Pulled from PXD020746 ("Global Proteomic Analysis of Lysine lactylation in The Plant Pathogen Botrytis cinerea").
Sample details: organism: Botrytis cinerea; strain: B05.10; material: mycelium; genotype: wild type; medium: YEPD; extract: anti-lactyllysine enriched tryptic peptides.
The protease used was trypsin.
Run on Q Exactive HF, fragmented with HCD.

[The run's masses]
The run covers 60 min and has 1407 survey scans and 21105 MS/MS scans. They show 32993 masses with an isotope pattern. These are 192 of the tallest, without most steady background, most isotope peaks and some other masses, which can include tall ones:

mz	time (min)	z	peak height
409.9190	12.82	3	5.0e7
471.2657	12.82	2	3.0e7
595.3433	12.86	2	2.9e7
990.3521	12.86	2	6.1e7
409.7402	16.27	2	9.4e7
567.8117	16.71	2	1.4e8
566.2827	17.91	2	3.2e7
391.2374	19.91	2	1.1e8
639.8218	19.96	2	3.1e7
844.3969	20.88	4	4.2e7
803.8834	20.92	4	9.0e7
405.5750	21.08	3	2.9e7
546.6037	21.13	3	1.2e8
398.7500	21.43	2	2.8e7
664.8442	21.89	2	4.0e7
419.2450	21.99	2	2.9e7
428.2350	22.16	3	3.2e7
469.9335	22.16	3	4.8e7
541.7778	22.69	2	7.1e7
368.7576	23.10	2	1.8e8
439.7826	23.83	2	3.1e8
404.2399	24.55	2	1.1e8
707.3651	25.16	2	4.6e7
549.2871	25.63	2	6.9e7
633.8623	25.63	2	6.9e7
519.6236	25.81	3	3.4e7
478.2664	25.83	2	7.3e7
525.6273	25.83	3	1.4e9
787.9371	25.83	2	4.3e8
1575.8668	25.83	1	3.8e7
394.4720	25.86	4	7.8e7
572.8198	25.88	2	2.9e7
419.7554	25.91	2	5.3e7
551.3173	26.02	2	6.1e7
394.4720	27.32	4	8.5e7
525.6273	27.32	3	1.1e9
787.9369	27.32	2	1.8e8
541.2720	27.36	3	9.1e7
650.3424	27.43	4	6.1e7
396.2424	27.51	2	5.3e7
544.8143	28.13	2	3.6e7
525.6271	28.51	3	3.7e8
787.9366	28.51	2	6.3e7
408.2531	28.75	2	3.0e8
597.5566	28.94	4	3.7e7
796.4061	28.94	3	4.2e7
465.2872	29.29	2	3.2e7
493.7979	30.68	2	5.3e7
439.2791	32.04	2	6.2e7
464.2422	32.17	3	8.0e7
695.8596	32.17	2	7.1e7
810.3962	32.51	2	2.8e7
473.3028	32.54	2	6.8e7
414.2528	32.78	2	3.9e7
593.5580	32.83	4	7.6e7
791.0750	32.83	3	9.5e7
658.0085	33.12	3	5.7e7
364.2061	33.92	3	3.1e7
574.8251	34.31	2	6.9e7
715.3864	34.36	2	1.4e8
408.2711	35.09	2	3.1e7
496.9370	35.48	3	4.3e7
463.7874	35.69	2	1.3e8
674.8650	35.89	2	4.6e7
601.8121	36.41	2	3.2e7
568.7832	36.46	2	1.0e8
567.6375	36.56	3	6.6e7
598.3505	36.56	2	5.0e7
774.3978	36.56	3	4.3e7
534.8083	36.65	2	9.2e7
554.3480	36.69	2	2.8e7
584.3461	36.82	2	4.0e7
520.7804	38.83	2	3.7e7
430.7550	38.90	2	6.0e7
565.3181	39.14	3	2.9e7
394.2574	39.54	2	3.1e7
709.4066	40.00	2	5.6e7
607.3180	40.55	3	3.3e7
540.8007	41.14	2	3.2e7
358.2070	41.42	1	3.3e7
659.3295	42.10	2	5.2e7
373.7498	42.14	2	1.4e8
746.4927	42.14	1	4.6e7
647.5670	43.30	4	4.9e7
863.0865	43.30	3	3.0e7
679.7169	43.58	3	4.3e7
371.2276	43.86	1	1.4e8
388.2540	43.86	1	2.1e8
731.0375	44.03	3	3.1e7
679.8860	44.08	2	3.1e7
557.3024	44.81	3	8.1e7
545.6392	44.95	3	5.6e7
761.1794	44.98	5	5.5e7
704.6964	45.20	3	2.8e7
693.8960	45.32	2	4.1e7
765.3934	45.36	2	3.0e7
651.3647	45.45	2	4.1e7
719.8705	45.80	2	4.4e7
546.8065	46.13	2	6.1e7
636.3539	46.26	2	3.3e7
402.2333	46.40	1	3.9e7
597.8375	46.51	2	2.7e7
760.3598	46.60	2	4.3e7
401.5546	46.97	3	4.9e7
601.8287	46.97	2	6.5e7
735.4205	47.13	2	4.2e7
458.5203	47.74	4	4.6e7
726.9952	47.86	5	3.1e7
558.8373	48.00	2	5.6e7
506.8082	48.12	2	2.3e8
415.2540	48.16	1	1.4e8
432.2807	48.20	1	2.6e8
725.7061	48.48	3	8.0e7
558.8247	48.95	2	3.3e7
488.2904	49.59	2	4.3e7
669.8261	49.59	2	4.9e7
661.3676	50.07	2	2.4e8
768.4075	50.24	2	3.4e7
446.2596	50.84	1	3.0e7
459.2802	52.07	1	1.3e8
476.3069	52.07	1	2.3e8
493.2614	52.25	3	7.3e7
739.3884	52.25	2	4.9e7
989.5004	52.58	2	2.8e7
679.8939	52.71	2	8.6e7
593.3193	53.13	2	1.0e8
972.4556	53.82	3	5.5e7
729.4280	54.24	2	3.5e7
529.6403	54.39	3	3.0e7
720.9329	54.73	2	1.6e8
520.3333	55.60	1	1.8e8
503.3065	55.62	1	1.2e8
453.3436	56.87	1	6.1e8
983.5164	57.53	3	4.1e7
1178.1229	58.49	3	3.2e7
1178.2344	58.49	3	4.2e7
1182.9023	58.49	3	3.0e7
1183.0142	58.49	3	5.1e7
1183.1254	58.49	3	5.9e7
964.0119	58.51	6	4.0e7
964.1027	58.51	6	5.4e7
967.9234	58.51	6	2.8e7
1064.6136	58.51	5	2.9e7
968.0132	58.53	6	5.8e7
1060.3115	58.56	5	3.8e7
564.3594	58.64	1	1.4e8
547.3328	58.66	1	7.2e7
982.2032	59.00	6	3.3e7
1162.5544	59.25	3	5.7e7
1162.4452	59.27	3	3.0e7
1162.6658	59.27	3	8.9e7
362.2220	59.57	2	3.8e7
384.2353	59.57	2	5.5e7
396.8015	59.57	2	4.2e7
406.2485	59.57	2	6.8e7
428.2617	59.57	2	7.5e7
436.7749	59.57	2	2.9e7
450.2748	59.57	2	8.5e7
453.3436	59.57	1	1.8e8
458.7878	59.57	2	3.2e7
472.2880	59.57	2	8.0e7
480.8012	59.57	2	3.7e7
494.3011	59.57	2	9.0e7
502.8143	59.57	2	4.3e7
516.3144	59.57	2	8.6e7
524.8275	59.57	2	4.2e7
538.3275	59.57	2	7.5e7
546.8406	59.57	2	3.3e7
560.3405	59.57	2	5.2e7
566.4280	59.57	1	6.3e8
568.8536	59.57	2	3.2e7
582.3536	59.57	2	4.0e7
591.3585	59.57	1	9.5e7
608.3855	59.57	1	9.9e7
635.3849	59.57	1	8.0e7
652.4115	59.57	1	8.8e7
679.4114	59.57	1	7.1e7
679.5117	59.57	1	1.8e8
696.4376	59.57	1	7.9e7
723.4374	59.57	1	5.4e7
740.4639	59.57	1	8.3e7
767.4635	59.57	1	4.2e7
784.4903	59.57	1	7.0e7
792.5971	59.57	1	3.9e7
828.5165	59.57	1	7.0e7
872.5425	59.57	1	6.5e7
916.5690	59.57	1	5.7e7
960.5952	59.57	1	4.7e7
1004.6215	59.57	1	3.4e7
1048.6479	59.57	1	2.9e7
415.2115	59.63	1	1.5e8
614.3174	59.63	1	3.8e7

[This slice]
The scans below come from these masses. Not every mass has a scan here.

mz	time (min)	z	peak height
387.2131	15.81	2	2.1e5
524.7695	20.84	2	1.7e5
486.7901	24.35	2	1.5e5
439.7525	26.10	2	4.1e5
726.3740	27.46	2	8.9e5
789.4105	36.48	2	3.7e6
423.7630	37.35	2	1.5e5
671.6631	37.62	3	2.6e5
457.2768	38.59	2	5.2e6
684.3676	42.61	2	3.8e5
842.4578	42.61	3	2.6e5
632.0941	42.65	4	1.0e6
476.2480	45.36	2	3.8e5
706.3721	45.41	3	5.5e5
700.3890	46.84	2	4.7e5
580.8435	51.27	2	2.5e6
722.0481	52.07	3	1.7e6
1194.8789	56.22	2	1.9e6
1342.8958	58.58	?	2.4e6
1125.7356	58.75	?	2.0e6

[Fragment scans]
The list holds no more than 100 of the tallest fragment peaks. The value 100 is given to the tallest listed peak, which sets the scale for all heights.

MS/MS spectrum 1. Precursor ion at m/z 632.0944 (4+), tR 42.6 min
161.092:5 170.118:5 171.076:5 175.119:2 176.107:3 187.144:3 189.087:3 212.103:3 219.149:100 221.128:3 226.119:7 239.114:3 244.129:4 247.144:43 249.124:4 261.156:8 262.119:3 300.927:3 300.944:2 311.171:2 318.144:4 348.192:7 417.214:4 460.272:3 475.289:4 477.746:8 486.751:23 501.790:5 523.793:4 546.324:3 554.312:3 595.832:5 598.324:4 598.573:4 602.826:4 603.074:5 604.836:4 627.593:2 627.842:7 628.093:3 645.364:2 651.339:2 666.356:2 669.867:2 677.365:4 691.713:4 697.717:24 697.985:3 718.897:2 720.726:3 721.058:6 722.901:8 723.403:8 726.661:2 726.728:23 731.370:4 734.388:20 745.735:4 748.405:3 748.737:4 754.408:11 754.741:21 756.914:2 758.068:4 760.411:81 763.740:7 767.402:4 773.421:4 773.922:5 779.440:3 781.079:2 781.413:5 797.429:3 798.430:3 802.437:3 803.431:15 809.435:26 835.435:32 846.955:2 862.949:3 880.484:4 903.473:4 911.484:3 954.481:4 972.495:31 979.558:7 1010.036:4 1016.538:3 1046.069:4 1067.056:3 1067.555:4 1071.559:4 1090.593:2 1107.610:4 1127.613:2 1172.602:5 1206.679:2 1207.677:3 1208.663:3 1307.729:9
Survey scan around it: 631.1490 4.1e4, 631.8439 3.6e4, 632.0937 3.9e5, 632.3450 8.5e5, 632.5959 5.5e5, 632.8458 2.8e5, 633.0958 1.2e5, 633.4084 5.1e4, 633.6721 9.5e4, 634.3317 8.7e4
Matches:
  VFTSPIRPDIVQTVHTGMAK[hydroxyisobutyryl]NK | very likely, 90%
Peak annotations:
a2: 219.15
y20+++: 760.41
b2: 247.14
y7: 835.44
y8: 972.50
y21+++: 809.44
y18+++: 697.72
y19+++: 726.73
y8++: 486.75
y6: 734.39
y8-H2O++: 477.75
y2: 261.16
prec-NH3++++: 627.84
b3: 348.19
int(TS-CO): 161.09
y10: 1172.60
int(TS-H2O): 171.08
b11-NH3++: 604.84
y18++: 1046.07
y8-H2O: 954.48
y2-NH3: 244.13
b4-H2O: 417.21
y9: 1071.56
y5: 677.37
int(FT): 249.12
y3: 475.29
int(FT-CO): 221.13
y15++: 862.95
int(TS): 189.09
prec-NH3++++ iso1: 628.09
b11-NH3: 1208.66
b11-H2O: 1207.68
y4: 546.32
y13-NH3++: 748.41
int(HT): 239.11
y13++: 756.91
b6: 645.36
prec-H2O++++: 627.59
b13-H2O++: 718.90

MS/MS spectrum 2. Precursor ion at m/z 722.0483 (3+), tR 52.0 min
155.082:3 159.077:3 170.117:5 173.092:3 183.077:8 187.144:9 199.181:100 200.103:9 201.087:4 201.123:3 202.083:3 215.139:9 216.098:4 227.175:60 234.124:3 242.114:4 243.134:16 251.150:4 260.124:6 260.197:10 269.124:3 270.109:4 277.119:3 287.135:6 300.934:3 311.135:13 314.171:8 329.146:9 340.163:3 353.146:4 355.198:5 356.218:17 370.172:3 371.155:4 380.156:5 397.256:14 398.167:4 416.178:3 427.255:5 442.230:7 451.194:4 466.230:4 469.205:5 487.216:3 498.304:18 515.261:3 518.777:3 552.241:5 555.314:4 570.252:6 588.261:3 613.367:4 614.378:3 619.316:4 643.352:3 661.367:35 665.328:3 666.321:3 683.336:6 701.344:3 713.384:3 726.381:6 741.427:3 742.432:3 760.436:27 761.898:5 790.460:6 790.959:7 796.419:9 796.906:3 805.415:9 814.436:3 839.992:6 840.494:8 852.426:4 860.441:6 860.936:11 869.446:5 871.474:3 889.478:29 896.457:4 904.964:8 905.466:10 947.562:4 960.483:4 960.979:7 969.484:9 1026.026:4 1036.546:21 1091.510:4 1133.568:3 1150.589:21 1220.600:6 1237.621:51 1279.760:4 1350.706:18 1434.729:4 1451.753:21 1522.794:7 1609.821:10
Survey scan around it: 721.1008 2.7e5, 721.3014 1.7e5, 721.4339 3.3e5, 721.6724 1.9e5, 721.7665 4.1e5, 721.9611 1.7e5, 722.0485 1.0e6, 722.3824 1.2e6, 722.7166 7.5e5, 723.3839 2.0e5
Matches:
  ILEAQSATLSNFEVYTHLK | near certain, 99%
Peak annotations:
a2: 199.18
b2: 227.18
y10: 1237.62
y5: 661.37
y7: 889.48
y6: 760.44
y12: 1451.75
y9: 1150.59
y8: 1036.55
y4: 498.30
y11: 1350.71
b3: 356.22
int(LE): 243.13
y3: 397.26
int(EAQ-H2O): 311.14
y15-NH3++: 860.94
y16++ iso1: 905.47
y14: 1609.82
y2: 260.20
int(AQ): 200.10
y17++: 969.48
int(TL): 215.14
int(EAQ): 329.15
b8-H2O: 796.42
y14++: 805.42
int(TL-CO): 187.14
int(LEA): 314.17
y16++: 904.96
int(EA-H2O): 183.08
y17-NH3++: 960.98
int(LEAQ): 442.23
y13: 1522.79
y10-NH3: 1220.60
int(SAT): 260.12
y12++: 726.38
int(AQS): 287.14
y15-H2O++: 860.44
b4: 427.26
y15++: 869.45
y13++: 761.90
int(QS): 216.10
int(SAT-H2O): 242.11
y12-NH3: 1434.73
y10++: 619.32
y17-H2O++: 960.48
y16-NH3++: 896.46
int(EA): 201.09
int(HL): 251.15
y18++: 1026.03
b5: 555.31
int(FE): 277.12
int(SN): 202.08
b8: 814.44
y6-H2O: 742.43
int(AQS-H2O): 269.12
y7-H2O: 871.47
y14-NH3++: 796.91
int(AT): 173.09
int(YTHL): 515.26
int(AT-H2O): 155.08
y5-H2O: 643.35
y8++: 518.78
y9-NH3: 1133.57
int(SA): 159.08
int(EAQS): 416.18
int(LS): 201.12
b7: 713.38

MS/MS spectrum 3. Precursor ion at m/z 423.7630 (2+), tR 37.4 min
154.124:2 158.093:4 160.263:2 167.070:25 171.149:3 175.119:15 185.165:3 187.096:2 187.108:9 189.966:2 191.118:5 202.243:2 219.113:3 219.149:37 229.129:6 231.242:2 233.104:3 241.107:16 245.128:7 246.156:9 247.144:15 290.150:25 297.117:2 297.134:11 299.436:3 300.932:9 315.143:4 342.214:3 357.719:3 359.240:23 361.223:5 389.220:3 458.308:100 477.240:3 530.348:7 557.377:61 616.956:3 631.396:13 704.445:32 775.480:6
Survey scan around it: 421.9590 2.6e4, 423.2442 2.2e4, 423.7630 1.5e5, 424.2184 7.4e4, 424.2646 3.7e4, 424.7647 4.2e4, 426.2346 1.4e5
Matches:
  AAFVVLAR | near certain, 99%
Peak annotations:
y4: 458.31
y5: 557.38
int(FV-CO): 219.15
y6: 704.45
b3: 290.15
y3: 359.24
int(FV): 247.14
y1: 175.12
y2: 246.16
y7: 775.48
y2-NH3: 229.13
int(AF-CO): 191.12
a4: 361.22
y1-NH3: 158.09
b4: 389.22
int(AF): 219.11
y3-NH3: 342.21

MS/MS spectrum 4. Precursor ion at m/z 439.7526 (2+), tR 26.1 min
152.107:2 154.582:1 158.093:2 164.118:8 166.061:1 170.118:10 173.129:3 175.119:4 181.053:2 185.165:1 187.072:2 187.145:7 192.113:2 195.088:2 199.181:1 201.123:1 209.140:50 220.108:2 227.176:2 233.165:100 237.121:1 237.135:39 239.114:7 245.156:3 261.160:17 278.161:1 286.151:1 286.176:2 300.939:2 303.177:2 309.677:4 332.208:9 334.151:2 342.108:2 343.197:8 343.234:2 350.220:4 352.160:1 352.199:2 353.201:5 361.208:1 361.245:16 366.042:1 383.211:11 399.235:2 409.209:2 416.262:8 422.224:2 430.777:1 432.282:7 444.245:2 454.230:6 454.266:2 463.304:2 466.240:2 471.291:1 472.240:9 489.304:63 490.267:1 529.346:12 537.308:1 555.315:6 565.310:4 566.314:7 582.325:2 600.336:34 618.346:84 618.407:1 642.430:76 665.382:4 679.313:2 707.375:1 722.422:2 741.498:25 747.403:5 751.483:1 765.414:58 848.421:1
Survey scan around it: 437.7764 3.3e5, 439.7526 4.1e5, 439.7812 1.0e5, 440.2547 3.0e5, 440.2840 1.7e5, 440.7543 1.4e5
Matches:
  LFEGAK[hydroxyisobutyryl]K | likely, 70%
  LFEGAKK[hydroxyisobutyryl] | long shot, 20%
Too few site-determining ions to place the modification firmly.
Peak annotations (best match):
a2: 233.17
y5: 618.35
y4: 489.30
y6: 765.41
y5-H2O: 600.34
b2: 261.16
y2: 361.25
y6++: 383.21
int(EGAK[hydroxyisobutyryl]): 472.24
int(GAK[hydroxyisobutyryl]): 343.20
y3: 432.28
y6-H2O: 747.40
y5++: 309.68
y4++: 245.16
y2-H2O: 343.23
int(AK[hydroxyisobutyryl]): 286.18
int(EG): 187.07
y4-H2O: 471.29

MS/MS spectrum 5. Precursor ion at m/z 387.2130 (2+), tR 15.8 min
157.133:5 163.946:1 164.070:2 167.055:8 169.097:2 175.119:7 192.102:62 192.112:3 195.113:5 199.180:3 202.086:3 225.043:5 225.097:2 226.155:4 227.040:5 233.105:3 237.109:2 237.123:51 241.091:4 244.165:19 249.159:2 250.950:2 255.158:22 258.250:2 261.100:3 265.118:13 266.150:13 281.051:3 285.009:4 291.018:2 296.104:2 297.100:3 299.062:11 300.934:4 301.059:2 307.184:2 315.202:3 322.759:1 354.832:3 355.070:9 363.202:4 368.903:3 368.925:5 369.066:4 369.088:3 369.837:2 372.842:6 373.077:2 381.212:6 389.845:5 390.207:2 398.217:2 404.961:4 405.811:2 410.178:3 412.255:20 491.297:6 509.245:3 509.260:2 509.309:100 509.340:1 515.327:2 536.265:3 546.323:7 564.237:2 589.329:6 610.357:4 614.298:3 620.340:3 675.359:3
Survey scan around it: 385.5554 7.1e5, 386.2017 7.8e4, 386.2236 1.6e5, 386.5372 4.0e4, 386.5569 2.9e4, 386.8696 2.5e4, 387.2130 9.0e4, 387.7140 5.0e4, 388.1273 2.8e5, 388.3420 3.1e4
Matches:
  YTPPAPK | near certain, 99%
Peak annotations:
y5: 509.31
a2: 237.12
y5++: 255.16
y4: 412.26
y2: 244.17
b2: 265.12
int(PPA): 266.15
int(PP): 195.11
int(PPAP): 363.20
y6: 610.36
y2-H2O: 226.16
y3: 315.20
int(PA): 169.10

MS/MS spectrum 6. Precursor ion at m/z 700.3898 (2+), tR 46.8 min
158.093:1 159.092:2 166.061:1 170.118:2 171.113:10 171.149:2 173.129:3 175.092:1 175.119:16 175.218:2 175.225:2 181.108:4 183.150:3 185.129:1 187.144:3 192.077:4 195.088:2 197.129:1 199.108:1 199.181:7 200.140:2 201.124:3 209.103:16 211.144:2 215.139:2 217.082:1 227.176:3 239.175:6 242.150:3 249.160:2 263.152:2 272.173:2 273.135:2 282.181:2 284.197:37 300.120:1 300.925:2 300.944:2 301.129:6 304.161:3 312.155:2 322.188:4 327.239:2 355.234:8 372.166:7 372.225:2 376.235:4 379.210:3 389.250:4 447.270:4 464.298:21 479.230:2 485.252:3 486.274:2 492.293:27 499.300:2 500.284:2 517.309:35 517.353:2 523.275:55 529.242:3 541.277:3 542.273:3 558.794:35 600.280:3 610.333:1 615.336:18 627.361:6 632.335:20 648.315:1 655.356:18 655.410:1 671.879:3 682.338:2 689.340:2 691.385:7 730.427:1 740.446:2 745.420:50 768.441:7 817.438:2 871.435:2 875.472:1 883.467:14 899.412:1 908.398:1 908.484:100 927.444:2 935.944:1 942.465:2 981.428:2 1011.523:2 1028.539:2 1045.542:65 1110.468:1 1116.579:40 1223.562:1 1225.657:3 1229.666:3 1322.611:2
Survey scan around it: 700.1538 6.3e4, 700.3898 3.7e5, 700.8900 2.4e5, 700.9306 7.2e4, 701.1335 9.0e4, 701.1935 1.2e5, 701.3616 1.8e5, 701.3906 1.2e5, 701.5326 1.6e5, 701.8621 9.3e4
Matches:
  GLIAHYLDQK[hydroxyisobutyryl]R | very likely, 90%
Peak annotations:
y6: 908.48
y7: 1045.54
y7++: 523.28
y5: 745.42
y8: 1116.58
b3: 284.20
y8++: 558.79
y3: 517.31
b5: 492.29
a5: 464.30
y4: 632.34
b6: 655.36
y9++: 615.34
y1: 175.12
int(AH): 209.10
b8: 883.47
b2: 171.11
b4: 355.23
prec-H2O++: 691.39
b7: 768.44
int(LI-CO): 199.18
int(AHY): 372.17
a6: 627.36
int(HY): 301.13
y2: 389.25
int(IAH): 322.19
int(AH-CO): 181.11
int(IAHY): 485.25
int(LI): 227.18
y9: 1229.67
b10: 1225.66
int(HYLD): 529.24
y10++: 671.88
b9: 1011.52
int(HY-CO): 273.14
y2-NH3: 372.23
y3-NH3: 500.28
a7: 740.45
a4: 327.24
y3-H2O: 499.30
y1-NH3: 158.09
int(IA): 185.13

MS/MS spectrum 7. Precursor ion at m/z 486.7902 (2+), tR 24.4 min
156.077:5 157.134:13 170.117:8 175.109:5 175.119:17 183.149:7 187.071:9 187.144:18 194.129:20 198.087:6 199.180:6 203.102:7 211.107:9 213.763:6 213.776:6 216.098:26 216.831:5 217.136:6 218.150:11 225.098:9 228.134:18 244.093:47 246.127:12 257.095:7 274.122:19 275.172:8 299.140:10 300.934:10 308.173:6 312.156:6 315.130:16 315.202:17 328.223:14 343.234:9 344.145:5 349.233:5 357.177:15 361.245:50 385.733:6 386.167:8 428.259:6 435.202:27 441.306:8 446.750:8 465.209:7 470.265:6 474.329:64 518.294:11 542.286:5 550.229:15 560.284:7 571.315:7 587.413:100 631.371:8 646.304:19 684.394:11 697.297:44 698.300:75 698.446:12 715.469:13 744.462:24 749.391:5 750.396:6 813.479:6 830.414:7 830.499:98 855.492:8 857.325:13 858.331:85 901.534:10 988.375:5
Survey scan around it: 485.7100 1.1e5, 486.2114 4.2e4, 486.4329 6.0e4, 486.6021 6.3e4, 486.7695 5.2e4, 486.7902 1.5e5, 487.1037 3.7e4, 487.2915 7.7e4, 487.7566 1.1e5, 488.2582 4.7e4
Matches:
  AADQILK[hydroxyisobutyryl]K | very likely, 85%
Peak annotations:
y4: 587.41
y6: 830.50
y3: 474.33
y2: 361.25
int(ADQ): 315.13
int(DQI): 357.18
y5: 715.47
y5-NH3: 698.45
y7: 901.53
y2-H2O: 343.23
int(ILK[hydroxyisobutyryl]): 441.31
b4: 386.17
int(DQIL): 470.27
y6-NH3: 813.48

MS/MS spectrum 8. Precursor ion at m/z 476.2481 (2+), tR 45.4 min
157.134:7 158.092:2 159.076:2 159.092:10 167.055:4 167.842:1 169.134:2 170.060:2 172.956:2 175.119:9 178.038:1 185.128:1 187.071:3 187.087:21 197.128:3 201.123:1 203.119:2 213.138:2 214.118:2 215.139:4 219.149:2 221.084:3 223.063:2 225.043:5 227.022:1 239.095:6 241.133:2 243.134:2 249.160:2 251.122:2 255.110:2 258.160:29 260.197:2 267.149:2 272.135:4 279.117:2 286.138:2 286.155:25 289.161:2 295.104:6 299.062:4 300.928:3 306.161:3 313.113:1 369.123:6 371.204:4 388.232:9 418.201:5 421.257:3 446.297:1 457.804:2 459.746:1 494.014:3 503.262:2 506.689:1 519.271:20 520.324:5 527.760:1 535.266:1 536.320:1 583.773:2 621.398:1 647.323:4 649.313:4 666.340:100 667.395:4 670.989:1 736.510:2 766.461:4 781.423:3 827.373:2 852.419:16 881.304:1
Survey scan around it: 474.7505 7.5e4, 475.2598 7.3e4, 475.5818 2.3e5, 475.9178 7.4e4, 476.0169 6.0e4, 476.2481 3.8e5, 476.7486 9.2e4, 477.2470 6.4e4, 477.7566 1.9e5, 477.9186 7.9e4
Matches:
  VWFMVNR | near certain, 98%
Peak annotations:
y5: 666.34
a2: 258.16
b2: 286.16
y4: 519.27
y6: 852.42
imm(W): 159.09
y3: 388.23
y1: 175.12
y6-NH3++: 418.20
y2-NH3: 272.14
y5-NH3: 649.31
y3-NH3: 371.20
int(FM): 279.12
y2: 289.16
y1-NH3: 158.09
int(FM-CO): 251.12
int(VN): 214.12

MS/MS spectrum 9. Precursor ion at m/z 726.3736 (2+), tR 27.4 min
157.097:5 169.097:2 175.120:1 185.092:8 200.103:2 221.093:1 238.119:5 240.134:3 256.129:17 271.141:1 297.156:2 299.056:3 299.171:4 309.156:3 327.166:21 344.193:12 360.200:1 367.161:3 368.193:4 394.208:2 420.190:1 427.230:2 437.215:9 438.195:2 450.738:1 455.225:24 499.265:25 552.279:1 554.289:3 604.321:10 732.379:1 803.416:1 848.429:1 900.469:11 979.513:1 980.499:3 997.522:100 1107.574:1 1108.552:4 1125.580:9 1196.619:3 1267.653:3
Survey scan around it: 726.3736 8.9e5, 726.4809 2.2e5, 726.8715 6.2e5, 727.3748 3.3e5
Matches:
  SPAAQPPAQPFGQR | near certain, 99%
Peak annotations:
y9: 997.52
y9++: 499.27
b5: 455.23
b4: 327.17
b3: 256.13
y8: 900.47
y5: 604.32
y10: 1125.58
b5-H2O: 437.22
b2: 185.09
a2: 157.10
b3-H2O: 238.12
a4: 299.17
int(PAAQ): 368.19
y10-NH3: 1108.55
y11: 1196.62
int(PAA): 240.13
b4-H2O: 309.16
y12: 1267.65
y9-NH3: 980.50
b5-NH3: 438.20
int(PA): 169.10
int(AQPP): 394.21
int(AQ): 200.10
a5: 427.23
int(AQP): 297.16
y7: 803.42
b6: 552.28
y6: 732.38
b9: 848.43
y1: 175.12
y8++: 450.74
int(AAQ): 271.14
y3: 360.20

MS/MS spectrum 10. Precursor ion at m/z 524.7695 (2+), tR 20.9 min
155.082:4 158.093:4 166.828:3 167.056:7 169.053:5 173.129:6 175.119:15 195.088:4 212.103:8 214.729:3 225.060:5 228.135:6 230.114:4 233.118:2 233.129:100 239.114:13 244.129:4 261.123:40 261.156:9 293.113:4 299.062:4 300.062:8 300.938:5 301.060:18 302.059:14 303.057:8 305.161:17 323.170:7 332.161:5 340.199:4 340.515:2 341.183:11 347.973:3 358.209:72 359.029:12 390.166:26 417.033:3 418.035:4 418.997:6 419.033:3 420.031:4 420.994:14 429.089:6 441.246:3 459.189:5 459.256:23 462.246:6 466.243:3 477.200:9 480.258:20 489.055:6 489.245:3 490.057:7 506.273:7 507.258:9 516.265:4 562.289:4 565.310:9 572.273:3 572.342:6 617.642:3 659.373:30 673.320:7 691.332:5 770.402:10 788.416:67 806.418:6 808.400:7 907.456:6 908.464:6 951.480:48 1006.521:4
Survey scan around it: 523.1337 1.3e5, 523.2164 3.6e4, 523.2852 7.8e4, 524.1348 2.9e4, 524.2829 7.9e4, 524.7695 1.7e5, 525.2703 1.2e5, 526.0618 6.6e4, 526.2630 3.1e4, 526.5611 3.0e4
Matches:
  PYESITPNK | near certain, 99%
Peak annotations:
a2: 233.13
y3: 358.21
y7: 788.42
y8: 951.48
b2: 261.12
y6: 659.37
b3: 390.17
y4: 459.26
y3-NH3: 341.18
y7-H2O: 770.40
b4: 477.20
y2: 261.16
int(PN): 212.10
b6-H2O: 673.32
y5: 572.34
b4-H2O: 459.19
b6: 691.33
y3-H2O: 340.20
int(YE): 293.11
y2-NH3: 244.13
y4-H2O: 441.25
b5-H2O: 572.27

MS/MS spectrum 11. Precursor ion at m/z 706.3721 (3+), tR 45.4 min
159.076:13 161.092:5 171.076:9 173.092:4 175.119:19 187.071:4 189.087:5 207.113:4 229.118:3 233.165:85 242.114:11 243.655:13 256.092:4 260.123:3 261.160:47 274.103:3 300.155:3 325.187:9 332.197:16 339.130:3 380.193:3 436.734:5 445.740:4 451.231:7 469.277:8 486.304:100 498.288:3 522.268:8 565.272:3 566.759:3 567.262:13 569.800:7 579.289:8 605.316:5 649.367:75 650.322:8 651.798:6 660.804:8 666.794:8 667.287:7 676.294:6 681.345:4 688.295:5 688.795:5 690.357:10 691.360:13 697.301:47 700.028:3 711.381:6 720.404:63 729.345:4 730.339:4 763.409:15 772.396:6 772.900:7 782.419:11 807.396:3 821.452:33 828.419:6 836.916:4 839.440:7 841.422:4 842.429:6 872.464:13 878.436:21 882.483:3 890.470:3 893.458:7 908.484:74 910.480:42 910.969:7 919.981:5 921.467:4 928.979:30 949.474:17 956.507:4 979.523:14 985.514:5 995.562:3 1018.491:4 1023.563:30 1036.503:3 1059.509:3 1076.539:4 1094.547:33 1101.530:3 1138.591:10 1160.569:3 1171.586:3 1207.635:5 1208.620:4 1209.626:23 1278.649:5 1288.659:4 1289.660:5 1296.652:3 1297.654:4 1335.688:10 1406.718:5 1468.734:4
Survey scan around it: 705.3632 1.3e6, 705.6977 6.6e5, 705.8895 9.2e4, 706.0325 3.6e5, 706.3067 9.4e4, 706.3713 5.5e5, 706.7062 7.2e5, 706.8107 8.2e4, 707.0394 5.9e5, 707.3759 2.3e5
Matches:
  FLALEHAGALDASTAYPK[hydroxyisobutyryl]R | very likely, 90%
Peak annotations:
y3: 486.30
a2: 233.17
y4: 649.37
y7: 908.48
y5: 720.40
b2: 261.16
b9: 910.48
y6: 821.45
y9: 1094.55
y17++: 928.98
b10: 1023.56
b12: 1209.63
y1: 175.12
b3: 332.20
y8: 979.52
y3++: 243.66
int(AS): 159.08
b7: 782.42
int(AST-H2O): 242.11
b14-H2O++: 690.36
b11: 1138.59
y12: 1335.69
y4++: 325.19
int(ST-H2O): 171.08
y3-NH3: 469.28
b11++: 569.80
b8: 839.44
y16++: 893.46
y14++ iso1: 772.90
int(ALEH): 451.23
b6: 711.38
y14++: 772.40
b12++: 605.32
y18++: 985.51
y17-H2O++: 919.98
y10: 1207.64
int(ST): 189.09
y13: 1406.72
int(ST-CO): 161.09
int(DA): 187.07
b15: 1468.73
int(DAS-H2O): 256.09
b13 iso1: 1297.65
y9-H2O: 1076.54
y7-H2O++: 445.74
y15++: 836.92
int(TA): 173.09
b16-H2O++: 807.40
int(DAS): 274.10
b13: 1296.65
a10: 995.56
int(LEH): 380.19
int(ALD): 300.16
y7-H2O: 890.47
int(LD): 229.12
a9: 882.48
int(AST): 260.12

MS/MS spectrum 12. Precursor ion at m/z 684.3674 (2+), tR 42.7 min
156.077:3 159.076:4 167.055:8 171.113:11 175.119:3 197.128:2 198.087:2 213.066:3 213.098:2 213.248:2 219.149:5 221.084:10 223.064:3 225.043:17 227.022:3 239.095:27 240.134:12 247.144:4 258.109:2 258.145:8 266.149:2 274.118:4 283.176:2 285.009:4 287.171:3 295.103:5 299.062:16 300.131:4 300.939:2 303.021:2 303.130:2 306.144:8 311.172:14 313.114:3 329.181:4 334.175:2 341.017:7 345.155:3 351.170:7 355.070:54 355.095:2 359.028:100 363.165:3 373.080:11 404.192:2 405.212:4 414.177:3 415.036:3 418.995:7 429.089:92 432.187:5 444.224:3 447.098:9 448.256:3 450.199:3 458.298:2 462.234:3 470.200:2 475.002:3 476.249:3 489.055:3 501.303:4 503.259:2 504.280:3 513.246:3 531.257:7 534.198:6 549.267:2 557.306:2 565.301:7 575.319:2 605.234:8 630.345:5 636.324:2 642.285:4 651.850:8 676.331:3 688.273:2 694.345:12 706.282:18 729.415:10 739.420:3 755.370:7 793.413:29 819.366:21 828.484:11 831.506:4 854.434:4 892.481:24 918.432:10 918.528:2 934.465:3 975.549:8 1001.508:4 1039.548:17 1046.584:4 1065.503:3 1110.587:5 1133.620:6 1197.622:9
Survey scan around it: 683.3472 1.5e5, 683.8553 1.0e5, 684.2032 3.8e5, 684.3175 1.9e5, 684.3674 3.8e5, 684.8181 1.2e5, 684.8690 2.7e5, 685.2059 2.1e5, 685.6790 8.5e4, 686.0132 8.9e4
Matches:
  GISAFVVEK[hydroxyisobutyryl]GM[Oxidation]K | very likely, 90%
Peak annotations:
y6: 793.41
y7: 892.48
y8: 1039.55
b4-H2O: 311.17
b3-H2O: 240.13
y5: 694.35
b2: 171.11
y7-CH4SO: 828.48
y6-CH4SO: 729.42
y10: 1197.62
int(SAF): 306.14
b3: 258.15
y8-CH4SO: 975.55
y4: 565.30
y3: 351.17
y10-CH4SO: 1133.62
y9: 1110.59
y5-CH4SO: 630.35
b4: 329.18
int(SAFV): 405.21
y4-CH4SO: 501.30
y9-CH4SO: 1046.58
b5: 476.25
y5-H2O: 676.33
y3-CH4SO: 287.17
a5: 448.26
b6: 575.32
b6-H2O: 557.31

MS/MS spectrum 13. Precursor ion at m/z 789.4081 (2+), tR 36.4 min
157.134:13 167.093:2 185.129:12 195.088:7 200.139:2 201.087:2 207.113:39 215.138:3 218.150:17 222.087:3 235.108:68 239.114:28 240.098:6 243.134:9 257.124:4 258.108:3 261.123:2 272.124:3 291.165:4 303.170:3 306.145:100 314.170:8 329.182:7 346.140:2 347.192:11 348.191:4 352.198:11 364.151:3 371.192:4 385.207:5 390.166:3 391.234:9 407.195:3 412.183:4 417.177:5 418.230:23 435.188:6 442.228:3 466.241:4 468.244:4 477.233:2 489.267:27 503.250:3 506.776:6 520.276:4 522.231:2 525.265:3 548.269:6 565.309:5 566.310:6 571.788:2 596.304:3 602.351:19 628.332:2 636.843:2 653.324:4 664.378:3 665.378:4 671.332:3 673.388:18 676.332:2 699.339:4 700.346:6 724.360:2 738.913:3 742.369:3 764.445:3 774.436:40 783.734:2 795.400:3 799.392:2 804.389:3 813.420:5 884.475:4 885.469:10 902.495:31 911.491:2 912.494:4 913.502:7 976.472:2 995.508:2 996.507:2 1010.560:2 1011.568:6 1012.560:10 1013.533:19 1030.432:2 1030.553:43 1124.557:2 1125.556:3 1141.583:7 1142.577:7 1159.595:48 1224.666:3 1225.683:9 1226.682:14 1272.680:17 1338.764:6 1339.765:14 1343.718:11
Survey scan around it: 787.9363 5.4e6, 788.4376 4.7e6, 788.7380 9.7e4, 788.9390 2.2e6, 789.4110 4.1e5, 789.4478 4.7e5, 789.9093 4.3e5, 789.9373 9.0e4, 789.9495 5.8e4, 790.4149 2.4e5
Matches:
  AYALEQQTALAAEAK | very likely, 90%
Peak annotations:
b3: 306.15
b2: 235.11
y11: 1159.60
y10: 1030.55
y8: 774.44
a2: 207.11
y9: 902.50
y5: 489.27
y4: 418.23
y10-NH3: 1013.53
y6: 602.35
y7: 673.39
y12: 1272.68
y2: 218.15
int(AL-CO): 157.13
int(AL): 185.13
y13: 1343.72
y3: 347.19
y9-NH3: 885.47
int(LE): 243.13
int(ALE): 314.17
y3-H2O: 329.18
b11-H2O: 1142.58
y11-H2O: 1141.58
y10-H2O++: 506.78
int(EQ-H2O): 240.10
b5: 548.27
int(LAAE): 385.21
int(LEQ): 371.19
a5: 520.28
int(QQ): 257.12
int(YAL): 348.19
y9-H2O: 884.48
int(LE-CO): 215.14
int(EQ): 258.11
int(ALEQ): 442.23
int(AAE): 272.12
b7: 804.39
y12++: 636.84
int(AE): 201.09
int(YALE): 477.23
b6: 676.33
b9: 976.47
y12-NH3++: 628.33
y11-NH3++: 571.79
y2-H2O: 200.14

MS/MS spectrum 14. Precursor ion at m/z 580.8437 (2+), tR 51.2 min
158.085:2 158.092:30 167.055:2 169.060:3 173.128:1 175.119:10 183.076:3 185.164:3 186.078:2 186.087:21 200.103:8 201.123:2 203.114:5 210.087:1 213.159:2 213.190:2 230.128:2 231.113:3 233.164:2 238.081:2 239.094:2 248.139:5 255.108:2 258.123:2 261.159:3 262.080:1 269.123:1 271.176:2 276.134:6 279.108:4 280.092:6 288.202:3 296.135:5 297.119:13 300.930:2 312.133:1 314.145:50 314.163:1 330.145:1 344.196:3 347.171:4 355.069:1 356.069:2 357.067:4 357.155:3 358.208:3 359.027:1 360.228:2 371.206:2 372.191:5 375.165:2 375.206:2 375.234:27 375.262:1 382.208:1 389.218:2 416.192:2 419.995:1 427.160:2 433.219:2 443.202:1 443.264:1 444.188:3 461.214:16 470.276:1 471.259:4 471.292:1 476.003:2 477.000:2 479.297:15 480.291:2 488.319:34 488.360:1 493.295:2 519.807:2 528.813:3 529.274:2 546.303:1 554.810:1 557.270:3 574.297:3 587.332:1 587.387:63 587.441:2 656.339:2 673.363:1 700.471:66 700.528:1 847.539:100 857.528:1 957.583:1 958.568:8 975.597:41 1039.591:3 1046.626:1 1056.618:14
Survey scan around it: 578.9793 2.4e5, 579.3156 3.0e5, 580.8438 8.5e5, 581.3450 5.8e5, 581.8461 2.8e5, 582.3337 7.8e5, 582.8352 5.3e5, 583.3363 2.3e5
Matches:
  NAQFIVISLR | near certain, 99%
Peak annotations:
y7: 847.54
y6: 700.47
y5: 587.39
b3: 314.15
y8: 975.60
y4: 488.32
a2: 158.09
y3: 375.23
b2: 186.09
b4: 461.21
y8-H2O++: 479.30
b3-NH3: 297.12
y1: 175.12
y8-NH3: 958.57
int(AQ): 200.10
int(QF): 276.13
b3-H2O: 296.14
int(QF-CO): 248.14
int(AQF): 347.17
b4-NH3: 444.19
int(IV-CO): 185.16
b5-NH3: 557.27
y3-NH3: 358.21
b2-NH3: 169.06
y2: 288.20
int(FI): 261.16
b5: 574.30
int(QFI): 389.22
int(IS): 201.12
int(FI-CO): 233.16
int(FIV): 360.23
y2-NH3: 271.18
a4: 433.22
b6-NH3: 656.34
int(IV): 213.16
y8-H2O: 957.58
a5: 546.30
int(IS-CO): 173.13
b4-H2O: 443.20
y4-NH3: 471.29
y9: 1046.63
b6: 673.36

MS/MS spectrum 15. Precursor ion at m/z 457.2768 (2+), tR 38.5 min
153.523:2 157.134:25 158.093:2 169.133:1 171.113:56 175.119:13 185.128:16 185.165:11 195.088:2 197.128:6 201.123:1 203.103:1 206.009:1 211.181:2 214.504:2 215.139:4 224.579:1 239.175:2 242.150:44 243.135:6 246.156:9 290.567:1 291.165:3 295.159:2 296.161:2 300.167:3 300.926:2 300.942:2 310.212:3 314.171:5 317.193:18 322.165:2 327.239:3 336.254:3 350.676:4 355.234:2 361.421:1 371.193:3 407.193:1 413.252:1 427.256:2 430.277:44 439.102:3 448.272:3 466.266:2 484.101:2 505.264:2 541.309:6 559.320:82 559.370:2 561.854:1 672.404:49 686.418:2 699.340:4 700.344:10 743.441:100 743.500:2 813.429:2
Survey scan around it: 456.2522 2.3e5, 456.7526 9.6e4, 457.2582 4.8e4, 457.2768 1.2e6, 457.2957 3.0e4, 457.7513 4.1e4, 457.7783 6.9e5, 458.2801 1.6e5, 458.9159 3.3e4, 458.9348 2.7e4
Matches:
  GIALELAAR | near certain, 98%
Peak annotations:
y7: 743.44
y5: 559.32
b2: 171.11
y6: 672.40
b3: 242.15
y4: 430.28
int(IA-CO): 157.13
y3: 317.19
int(IA): 185.13
y1: 175.12
y2: 246.16
y5-H2O: 541.31
int(LE): 243.14
int(ALE): 314.17
int(LE-CO): 215.14
a4: 327.24
y3-NH3: 300.17
prec-H2O++: 448.27
int(IALE): 427.26
b4: 355.23
int(ALE-H2O): 296.16
y1-NH3: 158.09
b5-H2O: 466.27
y4-NH3: 413.25

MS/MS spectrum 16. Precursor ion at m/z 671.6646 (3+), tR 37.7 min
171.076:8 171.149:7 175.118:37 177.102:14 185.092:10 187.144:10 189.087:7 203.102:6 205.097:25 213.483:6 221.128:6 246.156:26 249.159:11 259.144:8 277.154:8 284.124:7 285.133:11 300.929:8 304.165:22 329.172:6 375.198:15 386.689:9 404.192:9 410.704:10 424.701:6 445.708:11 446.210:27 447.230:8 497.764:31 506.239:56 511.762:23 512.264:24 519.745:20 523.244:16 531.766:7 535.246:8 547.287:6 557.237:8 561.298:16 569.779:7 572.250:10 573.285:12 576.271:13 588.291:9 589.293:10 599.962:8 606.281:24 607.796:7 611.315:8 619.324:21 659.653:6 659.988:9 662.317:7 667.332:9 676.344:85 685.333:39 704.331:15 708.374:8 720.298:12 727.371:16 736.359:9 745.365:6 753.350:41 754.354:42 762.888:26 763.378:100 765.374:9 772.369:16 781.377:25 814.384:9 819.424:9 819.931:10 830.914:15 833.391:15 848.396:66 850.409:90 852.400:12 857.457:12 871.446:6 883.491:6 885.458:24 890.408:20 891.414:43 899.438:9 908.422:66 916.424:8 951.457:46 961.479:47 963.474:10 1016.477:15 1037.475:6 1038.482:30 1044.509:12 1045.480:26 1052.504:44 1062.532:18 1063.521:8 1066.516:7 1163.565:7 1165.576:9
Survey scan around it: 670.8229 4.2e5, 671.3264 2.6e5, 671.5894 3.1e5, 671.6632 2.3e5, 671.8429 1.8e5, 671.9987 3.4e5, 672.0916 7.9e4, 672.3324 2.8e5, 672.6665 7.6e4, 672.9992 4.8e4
Matches:
  KPGEC[Carbamidomethyl]IYITTSSGIMEAR | near certain, 99%
Peak annotations:
y7: 763.38
y8: 850.41
y6: 676.34
b7: 848.40
y4: 506.24
b8: 961.48
y9: 951.46
y10: 1052.50
b6: 685.33
y1: 175.12
y2: 246.16
y5: 619.32
b9: 1062.53
y3: 375.20
int(PGEC[Carbamidomethyl]IY): 720.30
b10-H2O++: 573.29
b9-H2O: 1044.51
int(IY-CO): 249.16
int(TT-H2O): 185.09
b5: 572.25
int(IY): 277.15
int(TS-H2O): 171.08
int(PGEC[Carbamidomethyl]I): 557.24
int(PGE): 284.12
b9++: 531.77
int(TS): 189.09
b10: 1163.57
y7-H2O: 745.37
b7++: 424.70
int(TT): 203.10
Looks chimeric with: FDRPQQLHVGFQALHGFQESQGR, charge 4, m/z 671.34; its peaks: y4 447.23, y5 576.27, y6 704.33, b6 772.37, b7 885.46, y8 908.42, y9 1045.48

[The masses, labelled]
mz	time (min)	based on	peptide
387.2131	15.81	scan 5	YTPPAPK
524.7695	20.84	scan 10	PYESITPNK
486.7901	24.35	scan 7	AADQILK[hydroxyisobutyryl]K
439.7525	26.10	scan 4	LFEGAK[hydroxyisobutyryl]K (site uncertain)
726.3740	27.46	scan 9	SPAAQPPAQPFGQR
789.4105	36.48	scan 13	AYALEQQTALAAEAK
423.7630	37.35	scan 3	AAFVVLAR
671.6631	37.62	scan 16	KPGEC[Carbamidomethyl]IYITTSSGIMEAR
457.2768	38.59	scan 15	GIALELAAR
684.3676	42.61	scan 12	GISAFVVEK[hydroxyisobutyryl]GM[Oxidation]K
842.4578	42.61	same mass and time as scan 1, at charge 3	VFTSPIRPDIVQTVHTGMAK[hydroxyisobutyryl]NK
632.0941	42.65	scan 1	VFTSPIRPDIVQTVHTGMAK[hydroxyisobutyryl]NK
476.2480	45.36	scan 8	VWFMVNR
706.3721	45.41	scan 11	FLALEHAGALDASTAYPK[hydroxyisobutyryl]R
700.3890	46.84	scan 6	GLIAHYLDQK[hydroxyisobutyryl]R
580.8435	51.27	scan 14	NAQFIVISLR
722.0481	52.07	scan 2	ILEAQSATLSNFEVYTHLK
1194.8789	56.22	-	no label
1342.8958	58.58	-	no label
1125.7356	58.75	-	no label